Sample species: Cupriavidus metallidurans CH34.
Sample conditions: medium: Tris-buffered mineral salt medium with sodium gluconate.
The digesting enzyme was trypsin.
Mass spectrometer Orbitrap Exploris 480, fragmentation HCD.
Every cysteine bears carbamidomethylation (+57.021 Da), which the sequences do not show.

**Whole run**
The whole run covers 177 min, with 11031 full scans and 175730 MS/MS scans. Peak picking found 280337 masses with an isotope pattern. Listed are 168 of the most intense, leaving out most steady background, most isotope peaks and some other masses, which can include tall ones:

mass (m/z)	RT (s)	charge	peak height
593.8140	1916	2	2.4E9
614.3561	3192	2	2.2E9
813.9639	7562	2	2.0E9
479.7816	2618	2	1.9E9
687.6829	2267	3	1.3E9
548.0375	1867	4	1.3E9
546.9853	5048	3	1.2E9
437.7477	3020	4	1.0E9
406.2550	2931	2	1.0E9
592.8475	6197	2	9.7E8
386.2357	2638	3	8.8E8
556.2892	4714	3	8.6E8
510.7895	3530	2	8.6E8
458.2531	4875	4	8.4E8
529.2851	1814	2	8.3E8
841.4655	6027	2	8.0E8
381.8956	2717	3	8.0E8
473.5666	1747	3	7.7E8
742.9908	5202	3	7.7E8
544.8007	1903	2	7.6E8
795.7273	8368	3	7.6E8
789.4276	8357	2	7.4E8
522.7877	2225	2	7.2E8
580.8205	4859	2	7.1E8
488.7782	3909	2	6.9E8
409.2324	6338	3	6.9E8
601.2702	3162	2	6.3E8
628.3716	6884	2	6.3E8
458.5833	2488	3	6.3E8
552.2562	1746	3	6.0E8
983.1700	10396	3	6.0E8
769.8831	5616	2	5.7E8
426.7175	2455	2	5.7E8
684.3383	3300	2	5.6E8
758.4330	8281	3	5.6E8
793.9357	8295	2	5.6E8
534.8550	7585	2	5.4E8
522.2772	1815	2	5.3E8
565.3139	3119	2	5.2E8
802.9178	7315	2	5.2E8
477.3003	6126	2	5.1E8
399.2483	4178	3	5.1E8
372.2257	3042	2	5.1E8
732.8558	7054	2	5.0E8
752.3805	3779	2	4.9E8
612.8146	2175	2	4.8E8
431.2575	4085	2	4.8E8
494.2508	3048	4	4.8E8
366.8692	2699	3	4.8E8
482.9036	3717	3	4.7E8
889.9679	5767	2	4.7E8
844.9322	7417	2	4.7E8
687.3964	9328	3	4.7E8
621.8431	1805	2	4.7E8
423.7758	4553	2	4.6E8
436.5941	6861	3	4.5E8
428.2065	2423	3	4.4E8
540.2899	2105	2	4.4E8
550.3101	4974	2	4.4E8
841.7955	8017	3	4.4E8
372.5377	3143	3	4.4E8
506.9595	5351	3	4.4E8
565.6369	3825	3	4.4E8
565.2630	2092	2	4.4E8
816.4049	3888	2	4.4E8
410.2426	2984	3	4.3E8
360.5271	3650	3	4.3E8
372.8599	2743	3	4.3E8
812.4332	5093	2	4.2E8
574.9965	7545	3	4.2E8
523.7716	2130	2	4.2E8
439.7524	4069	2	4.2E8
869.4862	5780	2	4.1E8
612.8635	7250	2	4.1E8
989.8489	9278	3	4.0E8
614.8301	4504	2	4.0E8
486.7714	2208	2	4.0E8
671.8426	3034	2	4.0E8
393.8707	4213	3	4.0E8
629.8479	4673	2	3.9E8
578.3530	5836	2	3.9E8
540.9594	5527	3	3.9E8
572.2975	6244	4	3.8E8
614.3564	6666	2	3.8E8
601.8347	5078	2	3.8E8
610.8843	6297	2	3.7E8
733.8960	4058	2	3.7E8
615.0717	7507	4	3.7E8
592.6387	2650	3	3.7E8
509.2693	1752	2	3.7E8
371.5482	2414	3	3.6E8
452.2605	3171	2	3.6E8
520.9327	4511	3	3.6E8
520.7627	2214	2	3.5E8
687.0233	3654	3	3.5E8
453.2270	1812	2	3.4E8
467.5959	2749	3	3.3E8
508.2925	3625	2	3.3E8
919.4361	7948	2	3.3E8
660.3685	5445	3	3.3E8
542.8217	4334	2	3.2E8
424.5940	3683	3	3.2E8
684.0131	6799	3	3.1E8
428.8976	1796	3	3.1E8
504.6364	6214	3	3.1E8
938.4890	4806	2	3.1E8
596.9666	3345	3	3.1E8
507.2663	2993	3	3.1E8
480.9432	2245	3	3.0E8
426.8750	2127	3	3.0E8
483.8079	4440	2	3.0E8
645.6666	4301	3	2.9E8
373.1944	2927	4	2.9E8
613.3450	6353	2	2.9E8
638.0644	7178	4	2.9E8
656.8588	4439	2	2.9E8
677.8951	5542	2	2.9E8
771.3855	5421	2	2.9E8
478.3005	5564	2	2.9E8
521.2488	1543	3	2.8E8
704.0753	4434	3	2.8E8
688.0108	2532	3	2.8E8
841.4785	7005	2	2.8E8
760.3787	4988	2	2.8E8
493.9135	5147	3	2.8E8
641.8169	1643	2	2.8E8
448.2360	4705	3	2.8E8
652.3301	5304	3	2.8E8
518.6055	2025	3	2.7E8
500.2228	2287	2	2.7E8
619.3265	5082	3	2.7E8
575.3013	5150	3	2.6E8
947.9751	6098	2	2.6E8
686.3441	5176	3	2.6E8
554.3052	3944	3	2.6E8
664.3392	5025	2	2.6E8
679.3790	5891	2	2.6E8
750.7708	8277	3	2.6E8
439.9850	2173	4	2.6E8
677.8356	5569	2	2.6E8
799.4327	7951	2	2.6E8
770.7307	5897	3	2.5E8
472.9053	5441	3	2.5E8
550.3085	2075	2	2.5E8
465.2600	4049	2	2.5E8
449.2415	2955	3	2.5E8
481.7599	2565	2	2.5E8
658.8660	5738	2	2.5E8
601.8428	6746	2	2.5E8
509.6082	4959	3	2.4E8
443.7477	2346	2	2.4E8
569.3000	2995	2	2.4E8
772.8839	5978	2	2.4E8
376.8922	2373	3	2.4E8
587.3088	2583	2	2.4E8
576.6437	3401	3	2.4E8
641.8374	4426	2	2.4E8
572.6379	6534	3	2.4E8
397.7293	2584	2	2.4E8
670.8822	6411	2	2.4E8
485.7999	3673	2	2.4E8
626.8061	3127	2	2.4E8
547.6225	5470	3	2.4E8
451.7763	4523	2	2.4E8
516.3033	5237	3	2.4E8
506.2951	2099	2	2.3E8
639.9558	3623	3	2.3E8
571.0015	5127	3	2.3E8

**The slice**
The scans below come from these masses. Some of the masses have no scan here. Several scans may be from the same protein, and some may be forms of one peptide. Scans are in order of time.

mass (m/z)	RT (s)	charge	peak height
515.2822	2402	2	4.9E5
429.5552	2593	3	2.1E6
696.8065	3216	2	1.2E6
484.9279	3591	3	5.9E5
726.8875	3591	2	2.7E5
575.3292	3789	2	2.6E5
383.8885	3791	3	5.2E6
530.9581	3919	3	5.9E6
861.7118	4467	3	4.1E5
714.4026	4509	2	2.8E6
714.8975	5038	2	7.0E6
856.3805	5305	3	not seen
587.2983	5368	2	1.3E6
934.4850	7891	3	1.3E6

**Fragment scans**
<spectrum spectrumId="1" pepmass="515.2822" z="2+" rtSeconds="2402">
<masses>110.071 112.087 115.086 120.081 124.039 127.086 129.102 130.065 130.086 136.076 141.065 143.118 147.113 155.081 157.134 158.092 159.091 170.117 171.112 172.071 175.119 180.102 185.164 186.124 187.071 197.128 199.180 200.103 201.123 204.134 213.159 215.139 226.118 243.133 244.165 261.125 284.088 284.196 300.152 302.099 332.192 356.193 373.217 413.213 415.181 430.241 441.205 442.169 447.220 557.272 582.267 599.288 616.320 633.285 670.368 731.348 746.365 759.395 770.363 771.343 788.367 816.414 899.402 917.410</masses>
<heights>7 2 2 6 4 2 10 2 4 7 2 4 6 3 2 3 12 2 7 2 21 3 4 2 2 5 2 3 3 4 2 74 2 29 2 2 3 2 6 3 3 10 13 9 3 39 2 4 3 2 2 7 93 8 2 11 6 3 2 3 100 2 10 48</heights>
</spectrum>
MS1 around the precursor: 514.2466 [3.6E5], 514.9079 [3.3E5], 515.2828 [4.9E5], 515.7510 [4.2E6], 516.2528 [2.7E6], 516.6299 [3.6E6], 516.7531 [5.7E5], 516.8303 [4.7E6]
Peak assignments:
ion	m/z
y1 +K	147.113
y2 +G	204.134
y4 +GA	332.192
y5 +N(deam)	447.220
y7 +GE	633.285
y8 +I	746.365
b2 +VA	171.112
b3 +I	284.196
y1-H2O	129.102
y1-NH3	130.086
y2-H2O	186.124
a2	143.118
Top hit: VAIIGEN(deam)GAGK (confidence 85%)
From: Probable ATP-binding protein YbiT (Rmet_1575, Q1LN18)

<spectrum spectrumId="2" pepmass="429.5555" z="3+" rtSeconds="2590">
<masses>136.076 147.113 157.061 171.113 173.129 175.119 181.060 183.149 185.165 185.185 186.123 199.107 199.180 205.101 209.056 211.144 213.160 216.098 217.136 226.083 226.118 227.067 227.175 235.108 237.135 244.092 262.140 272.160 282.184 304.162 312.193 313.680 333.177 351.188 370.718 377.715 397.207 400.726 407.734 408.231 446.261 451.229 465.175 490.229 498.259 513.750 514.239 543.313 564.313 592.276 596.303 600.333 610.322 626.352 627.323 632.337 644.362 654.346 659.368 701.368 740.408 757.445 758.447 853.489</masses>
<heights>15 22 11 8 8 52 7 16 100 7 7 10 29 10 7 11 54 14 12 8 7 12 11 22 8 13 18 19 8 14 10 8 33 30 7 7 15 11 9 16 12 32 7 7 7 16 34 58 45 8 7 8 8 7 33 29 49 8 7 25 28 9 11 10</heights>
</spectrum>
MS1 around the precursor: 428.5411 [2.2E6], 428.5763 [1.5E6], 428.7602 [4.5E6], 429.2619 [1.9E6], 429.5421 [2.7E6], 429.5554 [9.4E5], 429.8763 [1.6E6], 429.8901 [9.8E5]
Peak assignments:
ion	m/z
y1 +R	175.119
y4 +SHD	514.239
y5 +I	627.323
y6 +I	740.408
y7 +I	853.489
y3-H2O²⁺	205.101
Top hit: NSTMIIISHDR (confidence 90%)
From: Probable ATP-binding protein YbiT (Rmet_1575, Q1LN18)
Another precursor seems to contribute: VLTPLADK, charge 2, m/z 428.76; its peaks: y1 147.113, b2 213.160, y2 262.140, y3 333.177, y4 446.261, y5 543.313, y6 644.362, y7 757.445

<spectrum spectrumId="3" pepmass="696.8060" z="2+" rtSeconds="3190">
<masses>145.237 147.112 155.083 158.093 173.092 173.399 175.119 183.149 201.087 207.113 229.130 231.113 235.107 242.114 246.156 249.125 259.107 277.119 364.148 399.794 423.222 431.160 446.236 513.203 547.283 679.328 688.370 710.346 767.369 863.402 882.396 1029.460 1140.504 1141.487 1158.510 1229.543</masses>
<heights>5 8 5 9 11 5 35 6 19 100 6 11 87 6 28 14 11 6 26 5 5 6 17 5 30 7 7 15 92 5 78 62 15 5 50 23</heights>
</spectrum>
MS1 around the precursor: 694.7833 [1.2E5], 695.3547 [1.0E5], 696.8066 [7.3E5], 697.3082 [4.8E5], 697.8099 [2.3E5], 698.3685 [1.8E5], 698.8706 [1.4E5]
Peak assignments:
ion	m/z
y1 +R	175.119
y2 +A	246.156
y4 +AE	446.236
y5 +T	547.283
y6 +Y	710.346
y7 +G	767.369
y8 +D	882.396
y9 +F	1029.460
y10 +E	1158.510
y11 +A	1229.543
b2 +YA	235.107
b3 +E	364.148
y1-NH3	158.093
y2-NH3	229.130
y10-H2O	1140.504
y10-NH3	1141.487
a2	207.113
int TA-H2O	155.083
int TA	173.092
int AE	201.087
int EF-CO	249.125
int EF-H2O	259.107
int EF	277.119
Top hit: YAEFDGYTAEAR (confidence 99%)
From: Probable ATP-binding protein YbiT (Rmet_1575, Q1LN18)

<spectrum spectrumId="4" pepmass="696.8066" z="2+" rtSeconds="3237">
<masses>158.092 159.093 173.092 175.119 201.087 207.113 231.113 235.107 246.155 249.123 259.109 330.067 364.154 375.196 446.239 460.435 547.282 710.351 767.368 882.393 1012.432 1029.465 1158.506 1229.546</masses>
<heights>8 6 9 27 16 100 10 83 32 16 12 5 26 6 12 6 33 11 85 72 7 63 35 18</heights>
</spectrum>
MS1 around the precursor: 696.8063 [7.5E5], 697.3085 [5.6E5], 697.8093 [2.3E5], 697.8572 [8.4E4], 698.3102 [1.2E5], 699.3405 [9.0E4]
The same precursor as scan 3. Recurring here: scan 3's y4, y5, y6, y7, y8, y9, y10 and y11.
Peak assignments:
ion	m/z
y1 +R	175.119
y2 +A	246.155
y3 +E	375.196
y4 +A	446.239
y5 +T	547.282
y6 +Y	710.351
y7 +G	767.368
y8 +D	882.393
y9 +F	1029.465
y10 +E	1158.506
y11 +A	1229.546
b2 +YA	235.107
b3 +E	364.154
y1-NH3	158.092
y9-NH3	1012.432
a2	207.113
int TA	173.092
int AE	201.087
Top hit: YAEFDGYTAEAR (confidence 99%)
From: Probable ATP-binding protein YbiT (Rmet_1575, Q1LN18)

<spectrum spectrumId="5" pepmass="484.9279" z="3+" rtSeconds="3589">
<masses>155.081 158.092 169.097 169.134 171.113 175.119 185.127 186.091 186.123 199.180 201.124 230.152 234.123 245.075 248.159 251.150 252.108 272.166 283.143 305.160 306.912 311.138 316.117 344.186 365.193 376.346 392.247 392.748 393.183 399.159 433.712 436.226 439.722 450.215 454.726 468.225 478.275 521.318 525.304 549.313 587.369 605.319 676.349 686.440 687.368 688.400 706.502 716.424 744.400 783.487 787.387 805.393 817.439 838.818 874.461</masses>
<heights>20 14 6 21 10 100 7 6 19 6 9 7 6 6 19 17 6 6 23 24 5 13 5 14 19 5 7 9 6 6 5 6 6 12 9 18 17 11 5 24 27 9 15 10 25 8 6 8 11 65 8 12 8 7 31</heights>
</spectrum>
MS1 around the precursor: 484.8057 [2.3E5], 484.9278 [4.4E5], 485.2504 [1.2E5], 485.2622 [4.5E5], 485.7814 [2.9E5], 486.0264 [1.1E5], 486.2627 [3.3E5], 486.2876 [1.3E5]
Peak assignments:
ion	m/z
y2 +TK	248.159
y6	676.349
y7 +E	805.393
b2 +LH	251.150
b3 +N	365.193
b4 +L	478.275
b5 +A	549.313
y2-H2O	230.152
y7-H2O	787.387
a5	521.318
Top hit: LHNLAVEAEDITK (confidence 99%)
From: Probable ATP-binding protein YbiT (Rmet_1575, Q1LN18)

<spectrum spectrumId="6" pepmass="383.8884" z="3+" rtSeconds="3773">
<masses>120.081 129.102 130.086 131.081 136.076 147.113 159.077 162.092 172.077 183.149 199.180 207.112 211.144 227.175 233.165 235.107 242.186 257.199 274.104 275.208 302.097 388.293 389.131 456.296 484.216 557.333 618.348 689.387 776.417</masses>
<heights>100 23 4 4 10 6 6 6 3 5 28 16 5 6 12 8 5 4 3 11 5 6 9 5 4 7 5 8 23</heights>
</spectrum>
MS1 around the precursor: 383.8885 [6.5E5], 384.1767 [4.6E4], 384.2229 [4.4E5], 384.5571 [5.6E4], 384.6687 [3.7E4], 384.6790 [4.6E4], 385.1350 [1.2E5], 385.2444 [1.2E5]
Peak assignments:
ion	m/z
y1 +K	147.113
y2 +K	275.208
y3 +I	388.293
y5 +DD	618.348
y6 +A	689.387
y7 +S	776.417
b2 +LL	227.175
y1-H2O	129.102
y1-NH3	130.086
y2-H2O	257.199
a2	199.180
int SA-CO	131.081
int SA	159.077
int FS-CO	207.112
int FS	235.107
int IK	242.186
int SAD	274.104
int ADD	302.097
int SADD	389.131
immonium F	120.081
Top hit: LLFSADDIKK (confidence 99%)
From: Probable ATP-binding protein YbiT (Rmet_1575, Q1LN18)

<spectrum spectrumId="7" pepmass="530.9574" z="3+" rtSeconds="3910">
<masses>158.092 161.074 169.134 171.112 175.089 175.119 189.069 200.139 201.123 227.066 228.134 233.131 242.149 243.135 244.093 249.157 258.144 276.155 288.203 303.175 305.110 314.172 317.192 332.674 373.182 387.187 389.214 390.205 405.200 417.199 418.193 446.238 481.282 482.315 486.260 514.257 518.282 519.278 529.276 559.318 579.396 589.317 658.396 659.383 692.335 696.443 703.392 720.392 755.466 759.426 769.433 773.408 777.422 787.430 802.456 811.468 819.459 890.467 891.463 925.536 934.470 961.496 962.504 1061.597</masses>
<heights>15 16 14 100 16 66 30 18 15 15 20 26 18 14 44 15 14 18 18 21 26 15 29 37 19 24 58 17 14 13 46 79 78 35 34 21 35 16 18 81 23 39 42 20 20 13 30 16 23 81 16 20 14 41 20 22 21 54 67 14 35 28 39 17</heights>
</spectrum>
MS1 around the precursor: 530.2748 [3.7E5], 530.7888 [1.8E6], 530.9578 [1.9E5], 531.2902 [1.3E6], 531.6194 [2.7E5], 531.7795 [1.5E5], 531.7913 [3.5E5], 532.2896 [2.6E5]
Peak assignments: nothing assigned
Top hit: no peptide assigned
Seems to contain ions of: VAMGLALEEK, charge 2, m/z 530.79; its peaks: b2 171.112, y2 276.155, y3 405.200, y4 518.282, y5 589.317, y7 759.426, y8 890.467, y9 961.496

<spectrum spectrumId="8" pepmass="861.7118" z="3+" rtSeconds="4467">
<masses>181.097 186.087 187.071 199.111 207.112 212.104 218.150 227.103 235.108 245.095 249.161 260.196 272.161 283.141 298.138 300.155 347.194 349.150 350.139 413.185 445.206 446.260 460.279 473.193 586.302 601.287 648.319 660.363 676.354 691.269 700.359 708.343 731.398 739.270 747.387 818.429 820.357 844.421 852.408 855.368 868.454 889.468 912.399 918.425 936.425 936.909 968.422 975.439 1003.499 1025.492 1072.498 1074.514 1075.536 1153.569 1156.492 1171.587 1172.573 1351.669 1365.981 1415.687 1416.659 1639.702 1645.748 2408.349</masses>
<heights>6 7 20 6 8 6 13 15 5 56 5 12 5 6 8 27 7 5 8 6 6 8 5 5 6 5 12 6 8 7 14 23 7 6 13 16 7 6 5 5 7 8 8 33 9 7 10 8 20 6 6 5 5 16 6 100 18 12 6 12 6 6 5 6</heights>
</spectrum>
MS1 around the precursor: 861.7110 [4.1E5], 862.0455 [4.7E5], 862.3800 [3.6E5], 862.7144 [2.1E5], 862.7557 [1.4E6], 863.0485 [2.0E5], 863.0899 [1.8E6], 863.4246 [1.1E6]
Peak assignments:
ion	m/z
y2 +AK	218.150
y3 +E	347.194
y4 +L	460.279
y6 +AE	660.363
y7 +A	731.398
y8 +H	868.454
y15²⁺	855.368
y17²⁺ +PE	968.422
b2 +DA	187.071
b3 +I	300.155
y15-CH4SO	1645.748
y17-CH4SO²⁺	936.425
b4-H2O	445.206
a3	272.161
Top hit: DAIYANPEATDEDYM(ox)HAAELEAK (confidence 90%)
From: Probable ATP-binding protein YbiT (Rmet_1575, Q1LN18)

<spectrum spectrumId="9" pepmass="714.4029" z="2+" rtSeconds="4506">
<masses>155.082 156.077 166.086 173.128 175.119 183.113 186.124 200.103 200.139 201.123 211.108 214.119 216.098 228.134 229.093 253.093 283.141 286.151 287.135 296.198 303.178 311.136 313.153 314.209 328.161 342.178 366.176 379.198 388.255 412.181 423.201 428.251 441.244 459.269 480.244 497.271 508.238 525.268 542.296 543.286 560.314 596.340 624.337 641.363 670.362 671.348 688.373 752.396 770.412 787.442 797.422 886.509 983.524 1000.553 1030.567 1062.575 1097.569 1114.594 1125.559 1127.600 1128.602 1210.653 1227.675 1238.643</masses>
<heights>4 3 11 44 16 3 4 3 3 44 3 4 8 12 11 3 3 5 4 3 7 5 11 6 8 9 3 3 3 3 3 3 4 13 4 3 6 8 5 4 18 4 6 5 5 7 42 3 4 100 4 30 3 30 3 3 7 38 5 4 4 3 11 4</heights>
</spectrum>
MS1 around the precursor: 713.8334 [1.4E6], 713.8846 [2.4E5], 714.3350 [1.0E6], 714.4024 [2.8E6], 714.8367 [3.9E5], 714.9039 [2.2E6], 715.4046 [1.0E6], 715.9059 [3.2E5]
Peak assignments:
ion	m/z
y1 +R	175.119
y2 +Q	303.178
y4 +GV	459.269
y5 +T	560.314
y6 +Q	688.373
y7 +V	787.442
y8 +V	886.509
y9 +N	1000.553
y10 +N	1114.594
y11 +L	1227.675
b2 +SL	201.123
b3 +L	314.209
b4 +N	428.251
b5 +N	542.296
b6 +V	641.363
y2-NH3	286.151
y5-NH3	543.286
y6-H2O	670.362
y6-NH3	671.348
y7-NH3	770.412
y9-NH3	983.524
y10-NH3	1097.569
y11-NH3	1210.653
b2-H2O	183.113
b3-H2O	296.198
b5-NH3	525.268
b6-NH3	624.337
a2	173.128
int NV-CO	186.124
int LN-CO	200.139
int NV	214.119
int LN	228.134
int NN	229.093
int QTG	287.135
int NNV	328.161
int LNN	342.178
int LNNV	441.244
Top hit: SLLNNVVQTGVQR (confidence 99%)
From: Probable ATP-binding protein YbiT (Rmet_1575, Q1LN18)

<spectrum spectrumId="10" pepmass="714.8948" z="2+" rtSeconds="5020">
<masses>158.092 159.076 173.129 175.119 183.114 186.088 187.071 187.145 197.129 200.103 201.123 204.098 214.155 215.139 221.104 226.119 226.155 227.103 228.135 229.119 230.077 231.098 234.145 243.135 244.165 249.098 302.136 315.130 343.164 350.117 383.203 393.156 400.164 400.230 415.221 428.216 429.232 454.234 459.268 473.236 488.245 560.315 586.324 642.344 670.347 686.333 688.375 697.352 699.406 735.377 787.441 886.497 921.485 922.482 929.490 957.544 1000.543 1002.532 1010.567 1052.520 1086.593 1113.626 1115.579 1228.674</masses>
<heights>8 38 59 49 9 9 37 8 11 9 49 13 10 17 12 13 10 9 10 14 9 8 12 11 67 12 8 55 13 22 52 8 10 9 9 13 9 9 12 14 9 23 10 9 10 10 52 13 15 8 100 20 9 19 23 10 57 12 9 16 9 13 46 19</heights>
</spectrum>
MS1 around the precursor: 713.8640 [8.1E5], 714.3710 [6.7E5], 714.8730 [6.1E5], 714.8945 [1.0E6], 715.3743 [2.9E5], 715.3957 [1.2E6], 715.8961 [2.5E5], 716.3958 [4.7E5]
Against scan 9, this peptide measures about 0.98 Da heavier. Shared peaks include that scan's b2, y1, y4, y5, y6, y7, y8 and y9. Moved by the same mass: scan 9's b4 to 429.232, b6 to 642.344, y10 to 1115.579, y11 to 1228.674.
Peak assignments:
ion	m/z
y1 +R	175.119
y4 +GVQ	459.268
y5 +T	560.315
y6 +Q	688.375
y7 +V	787.441
y8 +V	886.497
y9 +N	1000.543
y10 +N(deam)	1115.579
y11 +L	1228.674
b2 +SL	201.123
b4 +LN(deam)	429.232
b6 +NV	642.344
y1-NH3	158.092
b2-H2O	183.114
a2	173.129
int TG	159.076
int VQ	228.135
int LN(deam)	229.119
int N(deam)N	230.077
int N(deam)NVV	428.216
Top hit: SLLN(deam)NVVQTGVQR (confidence 99%)
From: Probable ATP-binding protein YbiT (Rmet_1575, Q1LN18)

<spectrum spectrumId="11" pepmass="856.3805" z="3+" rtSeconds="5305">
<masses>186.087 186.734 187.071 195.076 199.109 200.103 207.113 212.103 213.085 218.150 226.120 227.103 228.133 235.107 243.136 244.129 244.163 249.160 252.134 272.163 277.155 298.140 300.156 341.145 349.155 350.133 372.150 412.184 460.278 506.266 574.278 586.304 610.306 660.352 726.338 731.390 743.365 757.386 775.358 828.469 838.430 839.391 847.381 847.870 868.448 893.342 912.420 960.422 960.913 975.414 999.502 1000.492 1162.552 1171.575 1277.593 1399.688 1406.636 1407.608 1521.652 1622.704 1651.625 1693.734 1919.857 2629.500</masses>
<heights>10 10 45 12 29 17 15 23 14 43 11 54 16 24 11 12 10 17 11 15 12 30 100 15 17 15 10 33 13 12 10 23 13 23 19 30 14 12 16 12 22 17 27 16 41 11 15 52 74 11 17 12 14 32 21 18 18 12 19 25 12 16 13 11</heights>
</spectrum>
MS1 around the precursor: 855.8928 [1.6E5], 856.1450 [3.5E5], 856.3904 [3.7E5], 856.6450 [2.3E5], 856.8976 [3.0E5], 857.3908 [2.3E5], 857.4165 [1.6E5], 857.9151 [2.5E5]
Compared with scan 8, the neutral mass is about 15.99 Da lighter. The peaks in common include scan 8's b2, b3, y2, y4, y6, y7 and y8. Moved by the same mass, divided by the ion's charge: that scan's y15²⁺ to 847.381, y17²⁺ to 960.422.
Peak assignments:
ion	m/z
y2 +AK	218.150
y4 +LE	460.278
y6 +AE	660.352
y7 +A	731.390
y8 +H	868.448
y9 +M	999.502
y10 +Y	1162.552
y11 +D	1277.593
y12 +E	1406.636
y13 +D	1521.652
y14 +T	1622.704
y15 +A	1693.734
y15²⁺	847.381
y17 +PE	1919.857
y17²⁺	960.422
b2 +DA	187.071
b3 +I	300.156
a3	272.163
int PEA	298.140
int NPE	341.145
int ANPE	412.184
Top hit: DAIYANPEATDEDYMHAAELEAK (confidence 99%)
From: Probable ATP-binding protein YbiT (Rmet_1575, Q1LN18)

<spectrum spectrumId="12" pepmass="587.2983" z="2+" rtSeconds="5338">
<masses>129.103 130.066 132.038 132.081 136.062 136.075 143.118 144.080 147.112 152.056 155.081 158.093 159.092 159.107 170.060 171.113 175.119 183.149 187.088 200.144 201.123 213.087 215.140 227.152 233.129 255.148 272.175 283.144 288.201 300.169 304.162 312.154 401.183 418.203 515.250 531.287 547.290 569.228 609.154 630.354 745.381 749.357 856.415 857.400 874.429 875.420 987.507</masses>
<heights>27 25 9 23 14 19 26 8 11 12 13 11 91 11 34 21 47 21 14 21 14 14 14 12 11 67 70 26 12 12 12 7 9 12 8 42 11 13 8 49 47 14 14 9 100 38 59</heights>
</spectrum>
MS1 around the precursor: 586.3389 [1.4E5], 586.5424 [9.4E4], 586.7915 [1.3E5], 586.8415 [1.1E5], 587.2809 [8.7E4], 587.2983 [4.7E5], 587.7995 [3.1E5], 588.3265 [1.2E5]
Peak assignments:
ion	m/z
y1 +R	175.119
y2 +E	304.162
y3 +N	418.203
y4 +L	531.287
y5 +V	630.354
y6 +D	745.381
y7 +E	874.429
y8 +L	987.507
b2 +WL	300.169
y1-NH3	158.093
y7-H2O	856.415
y7-NH3	857.400
a2	272.175
immonium W	159.092
Top hit: WLEDVLNER (confidence 99%)
From: Probable ATP-binding protein YbiT (Rmet_1575, Q1LN18)

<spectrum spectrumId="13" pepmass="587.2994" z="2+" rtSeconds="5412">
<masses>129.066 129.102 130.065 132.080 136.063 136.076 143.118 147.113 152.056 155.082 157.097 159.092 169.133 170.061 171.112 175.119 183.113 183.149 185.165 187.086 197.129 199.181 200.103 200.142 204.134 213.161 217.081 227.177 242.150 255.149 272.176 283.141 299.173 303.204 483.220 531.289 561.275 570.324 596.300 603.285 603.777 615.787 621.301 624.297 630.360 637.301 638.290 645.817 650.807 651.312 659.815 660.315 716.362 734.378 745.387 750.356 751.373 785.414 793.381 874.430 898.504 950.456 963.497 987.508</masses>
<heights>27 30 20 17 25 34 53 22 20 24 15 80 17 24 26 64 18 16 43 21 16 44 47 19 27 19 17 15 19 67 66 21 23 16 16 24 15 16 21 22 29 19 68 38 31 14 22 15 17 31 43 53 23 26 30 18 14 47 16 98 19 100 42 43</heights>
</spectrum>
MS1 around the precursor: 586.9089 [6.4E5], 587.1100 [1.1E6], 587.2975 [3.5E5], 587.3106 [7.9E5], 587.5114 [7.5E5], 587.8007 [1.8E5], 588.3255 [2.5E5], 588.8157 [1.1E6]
The same precursor as scan 12. Shared peaks include that scan's y1, y4, y5, y6, y7 and y8.
Peak assignments:
ion	m/z
y1 +R	175.119
y4 +LNE	531.289
y5 +V	630.360
y6 +D	745.387
y7 +E	874.430
y8 +L	987.508
a2	272.176
immonium W	159.092
Top hit: WLEDVLNER (confidence 99%)
From: Probable ATP-binding protein YbiT (Rmet_1575, Q1LN18)

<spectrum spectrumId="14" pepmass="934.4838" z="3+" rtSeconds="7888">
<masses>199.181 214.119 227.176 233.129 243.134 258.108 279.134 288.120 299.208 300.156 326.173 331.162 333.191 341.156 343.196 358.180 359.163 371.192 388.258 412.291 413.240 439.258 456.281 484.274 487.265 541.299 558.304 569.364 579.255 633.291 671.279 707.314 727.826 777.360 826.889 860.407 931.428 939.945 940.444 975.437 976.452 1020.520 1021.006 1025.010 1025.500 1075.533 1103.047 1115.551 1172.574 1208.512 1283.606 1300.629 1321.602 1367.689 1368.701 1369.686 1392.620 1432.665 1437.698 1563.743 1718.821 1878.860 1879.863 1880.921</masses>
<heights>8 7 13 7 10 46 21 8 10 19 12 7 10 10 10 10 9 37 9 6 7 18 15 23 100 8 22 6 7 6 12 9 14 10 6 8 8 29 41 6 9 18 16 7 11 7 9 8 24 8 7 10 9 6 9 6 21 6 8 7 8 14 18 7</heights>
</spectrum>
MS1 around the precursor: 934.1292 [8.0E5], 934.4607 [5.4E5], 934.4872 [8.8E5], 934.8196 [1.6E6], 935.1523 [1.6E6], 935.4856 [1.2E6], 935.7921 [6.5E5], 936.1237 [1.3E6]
Peak assignments:
ion	m/z
y2 +WK	333.191
y4 +PG	487.265
y5 +A	558.304
y10	1115.551
y11 +G	1172.574
y12 +Q	1300.629
y13 +H	1437.698
y17	1878.860
y17²⁺	939.945
y19²⁺ +GI	1025.010
y21²⁺ +GV	1103.047
b3 +AGE	258.108
b4 +L	371.192
b5 +L	484.274
y12-NH3	1283.606
y17-NH3²⁺	931.428
a4	343.196
a5	456.281
int LL-CO	199.181
int GVG	214.119
int LL	227.176
int EL	243.134
int GEL	300.156
int GELL	413.240
int PTDQH	579.255
int PTDQHQ	707.314
y17²⁺ iso1	940.444
y17 iso1	1879.863
Top hit: AGELLLGVGIPTDQHQGPMSEIAPGWK (confidence 99%)
From: Probable ATP-binding protein YbiT (Rmet_1575, Q1LN18)

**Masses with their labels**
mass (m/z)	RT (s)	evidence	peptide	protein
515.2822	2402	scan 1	VAIIGEN(deam)GAGK	Probable ATP-binding protein YbiT (Q1LN18)
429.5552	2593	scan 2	NSTMIIISHDR	Probable ATP-binding protein YbiT (Q1LN18)
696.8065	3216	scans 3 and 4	YAEFDGYTAEAR	Probable ATP-binding protein YbiT (Q1LN18)
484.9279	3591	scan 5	LHNLAVEAEDITK	Probable ATP-binding protein YbiT (Q1LN18)
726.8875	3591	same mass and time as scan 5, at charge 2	LHNLAVEAEDITK	Probable ATP-binding protein YbiT (Q1LN18)
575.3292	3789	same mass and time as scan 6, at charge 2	LLFSADDIKK	Probable ATP-binding protein YbiT (Q1LN18)
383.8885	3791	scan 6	LLFSADDIKK	Probable ATP-binding protein YbiT (Q1LN18)
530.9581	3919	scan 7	not assigned	-
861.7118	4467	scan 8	DAIYANPEATDEDYM(ox)HAAELEAK	Probable ATP-binding protein YbiT (Q1LN18)
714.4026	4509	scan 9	SLLNNVVQTGVQR	Probable ATP-binding protein YbiT (Q1LN18)
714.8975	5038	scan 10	SLLN(deam)NVVQTGVQR	Probable ATP-binding protein YbiT (Q1LN18)
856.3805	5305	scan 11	DAIYANPEATDEDYMHAAELEAK	Probable ATP-binding protein YbiT (Q1LN18)
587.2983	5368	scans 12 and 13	WLEDVLNER	Probable ATP-binding protein YbiT (Q1LN18)
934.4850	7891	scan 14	AGELLLGVGIPTDQHQGPMSEIAPGWK	Probable ATP-binding protein YbiT (Q1LN18)

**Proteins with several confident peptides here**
- Scans 1, 2, 3, 4, 5, 6, 8, 9, 10, 11, 12, 13 and 14: 9 peptides of Probable ATP-binding protein YbiT (Rmet_1575, Q1LN18). These scans cover residues 100-161, 193-212, 315-327, 347-357, 363-375 and 433-442 of its 540 residues.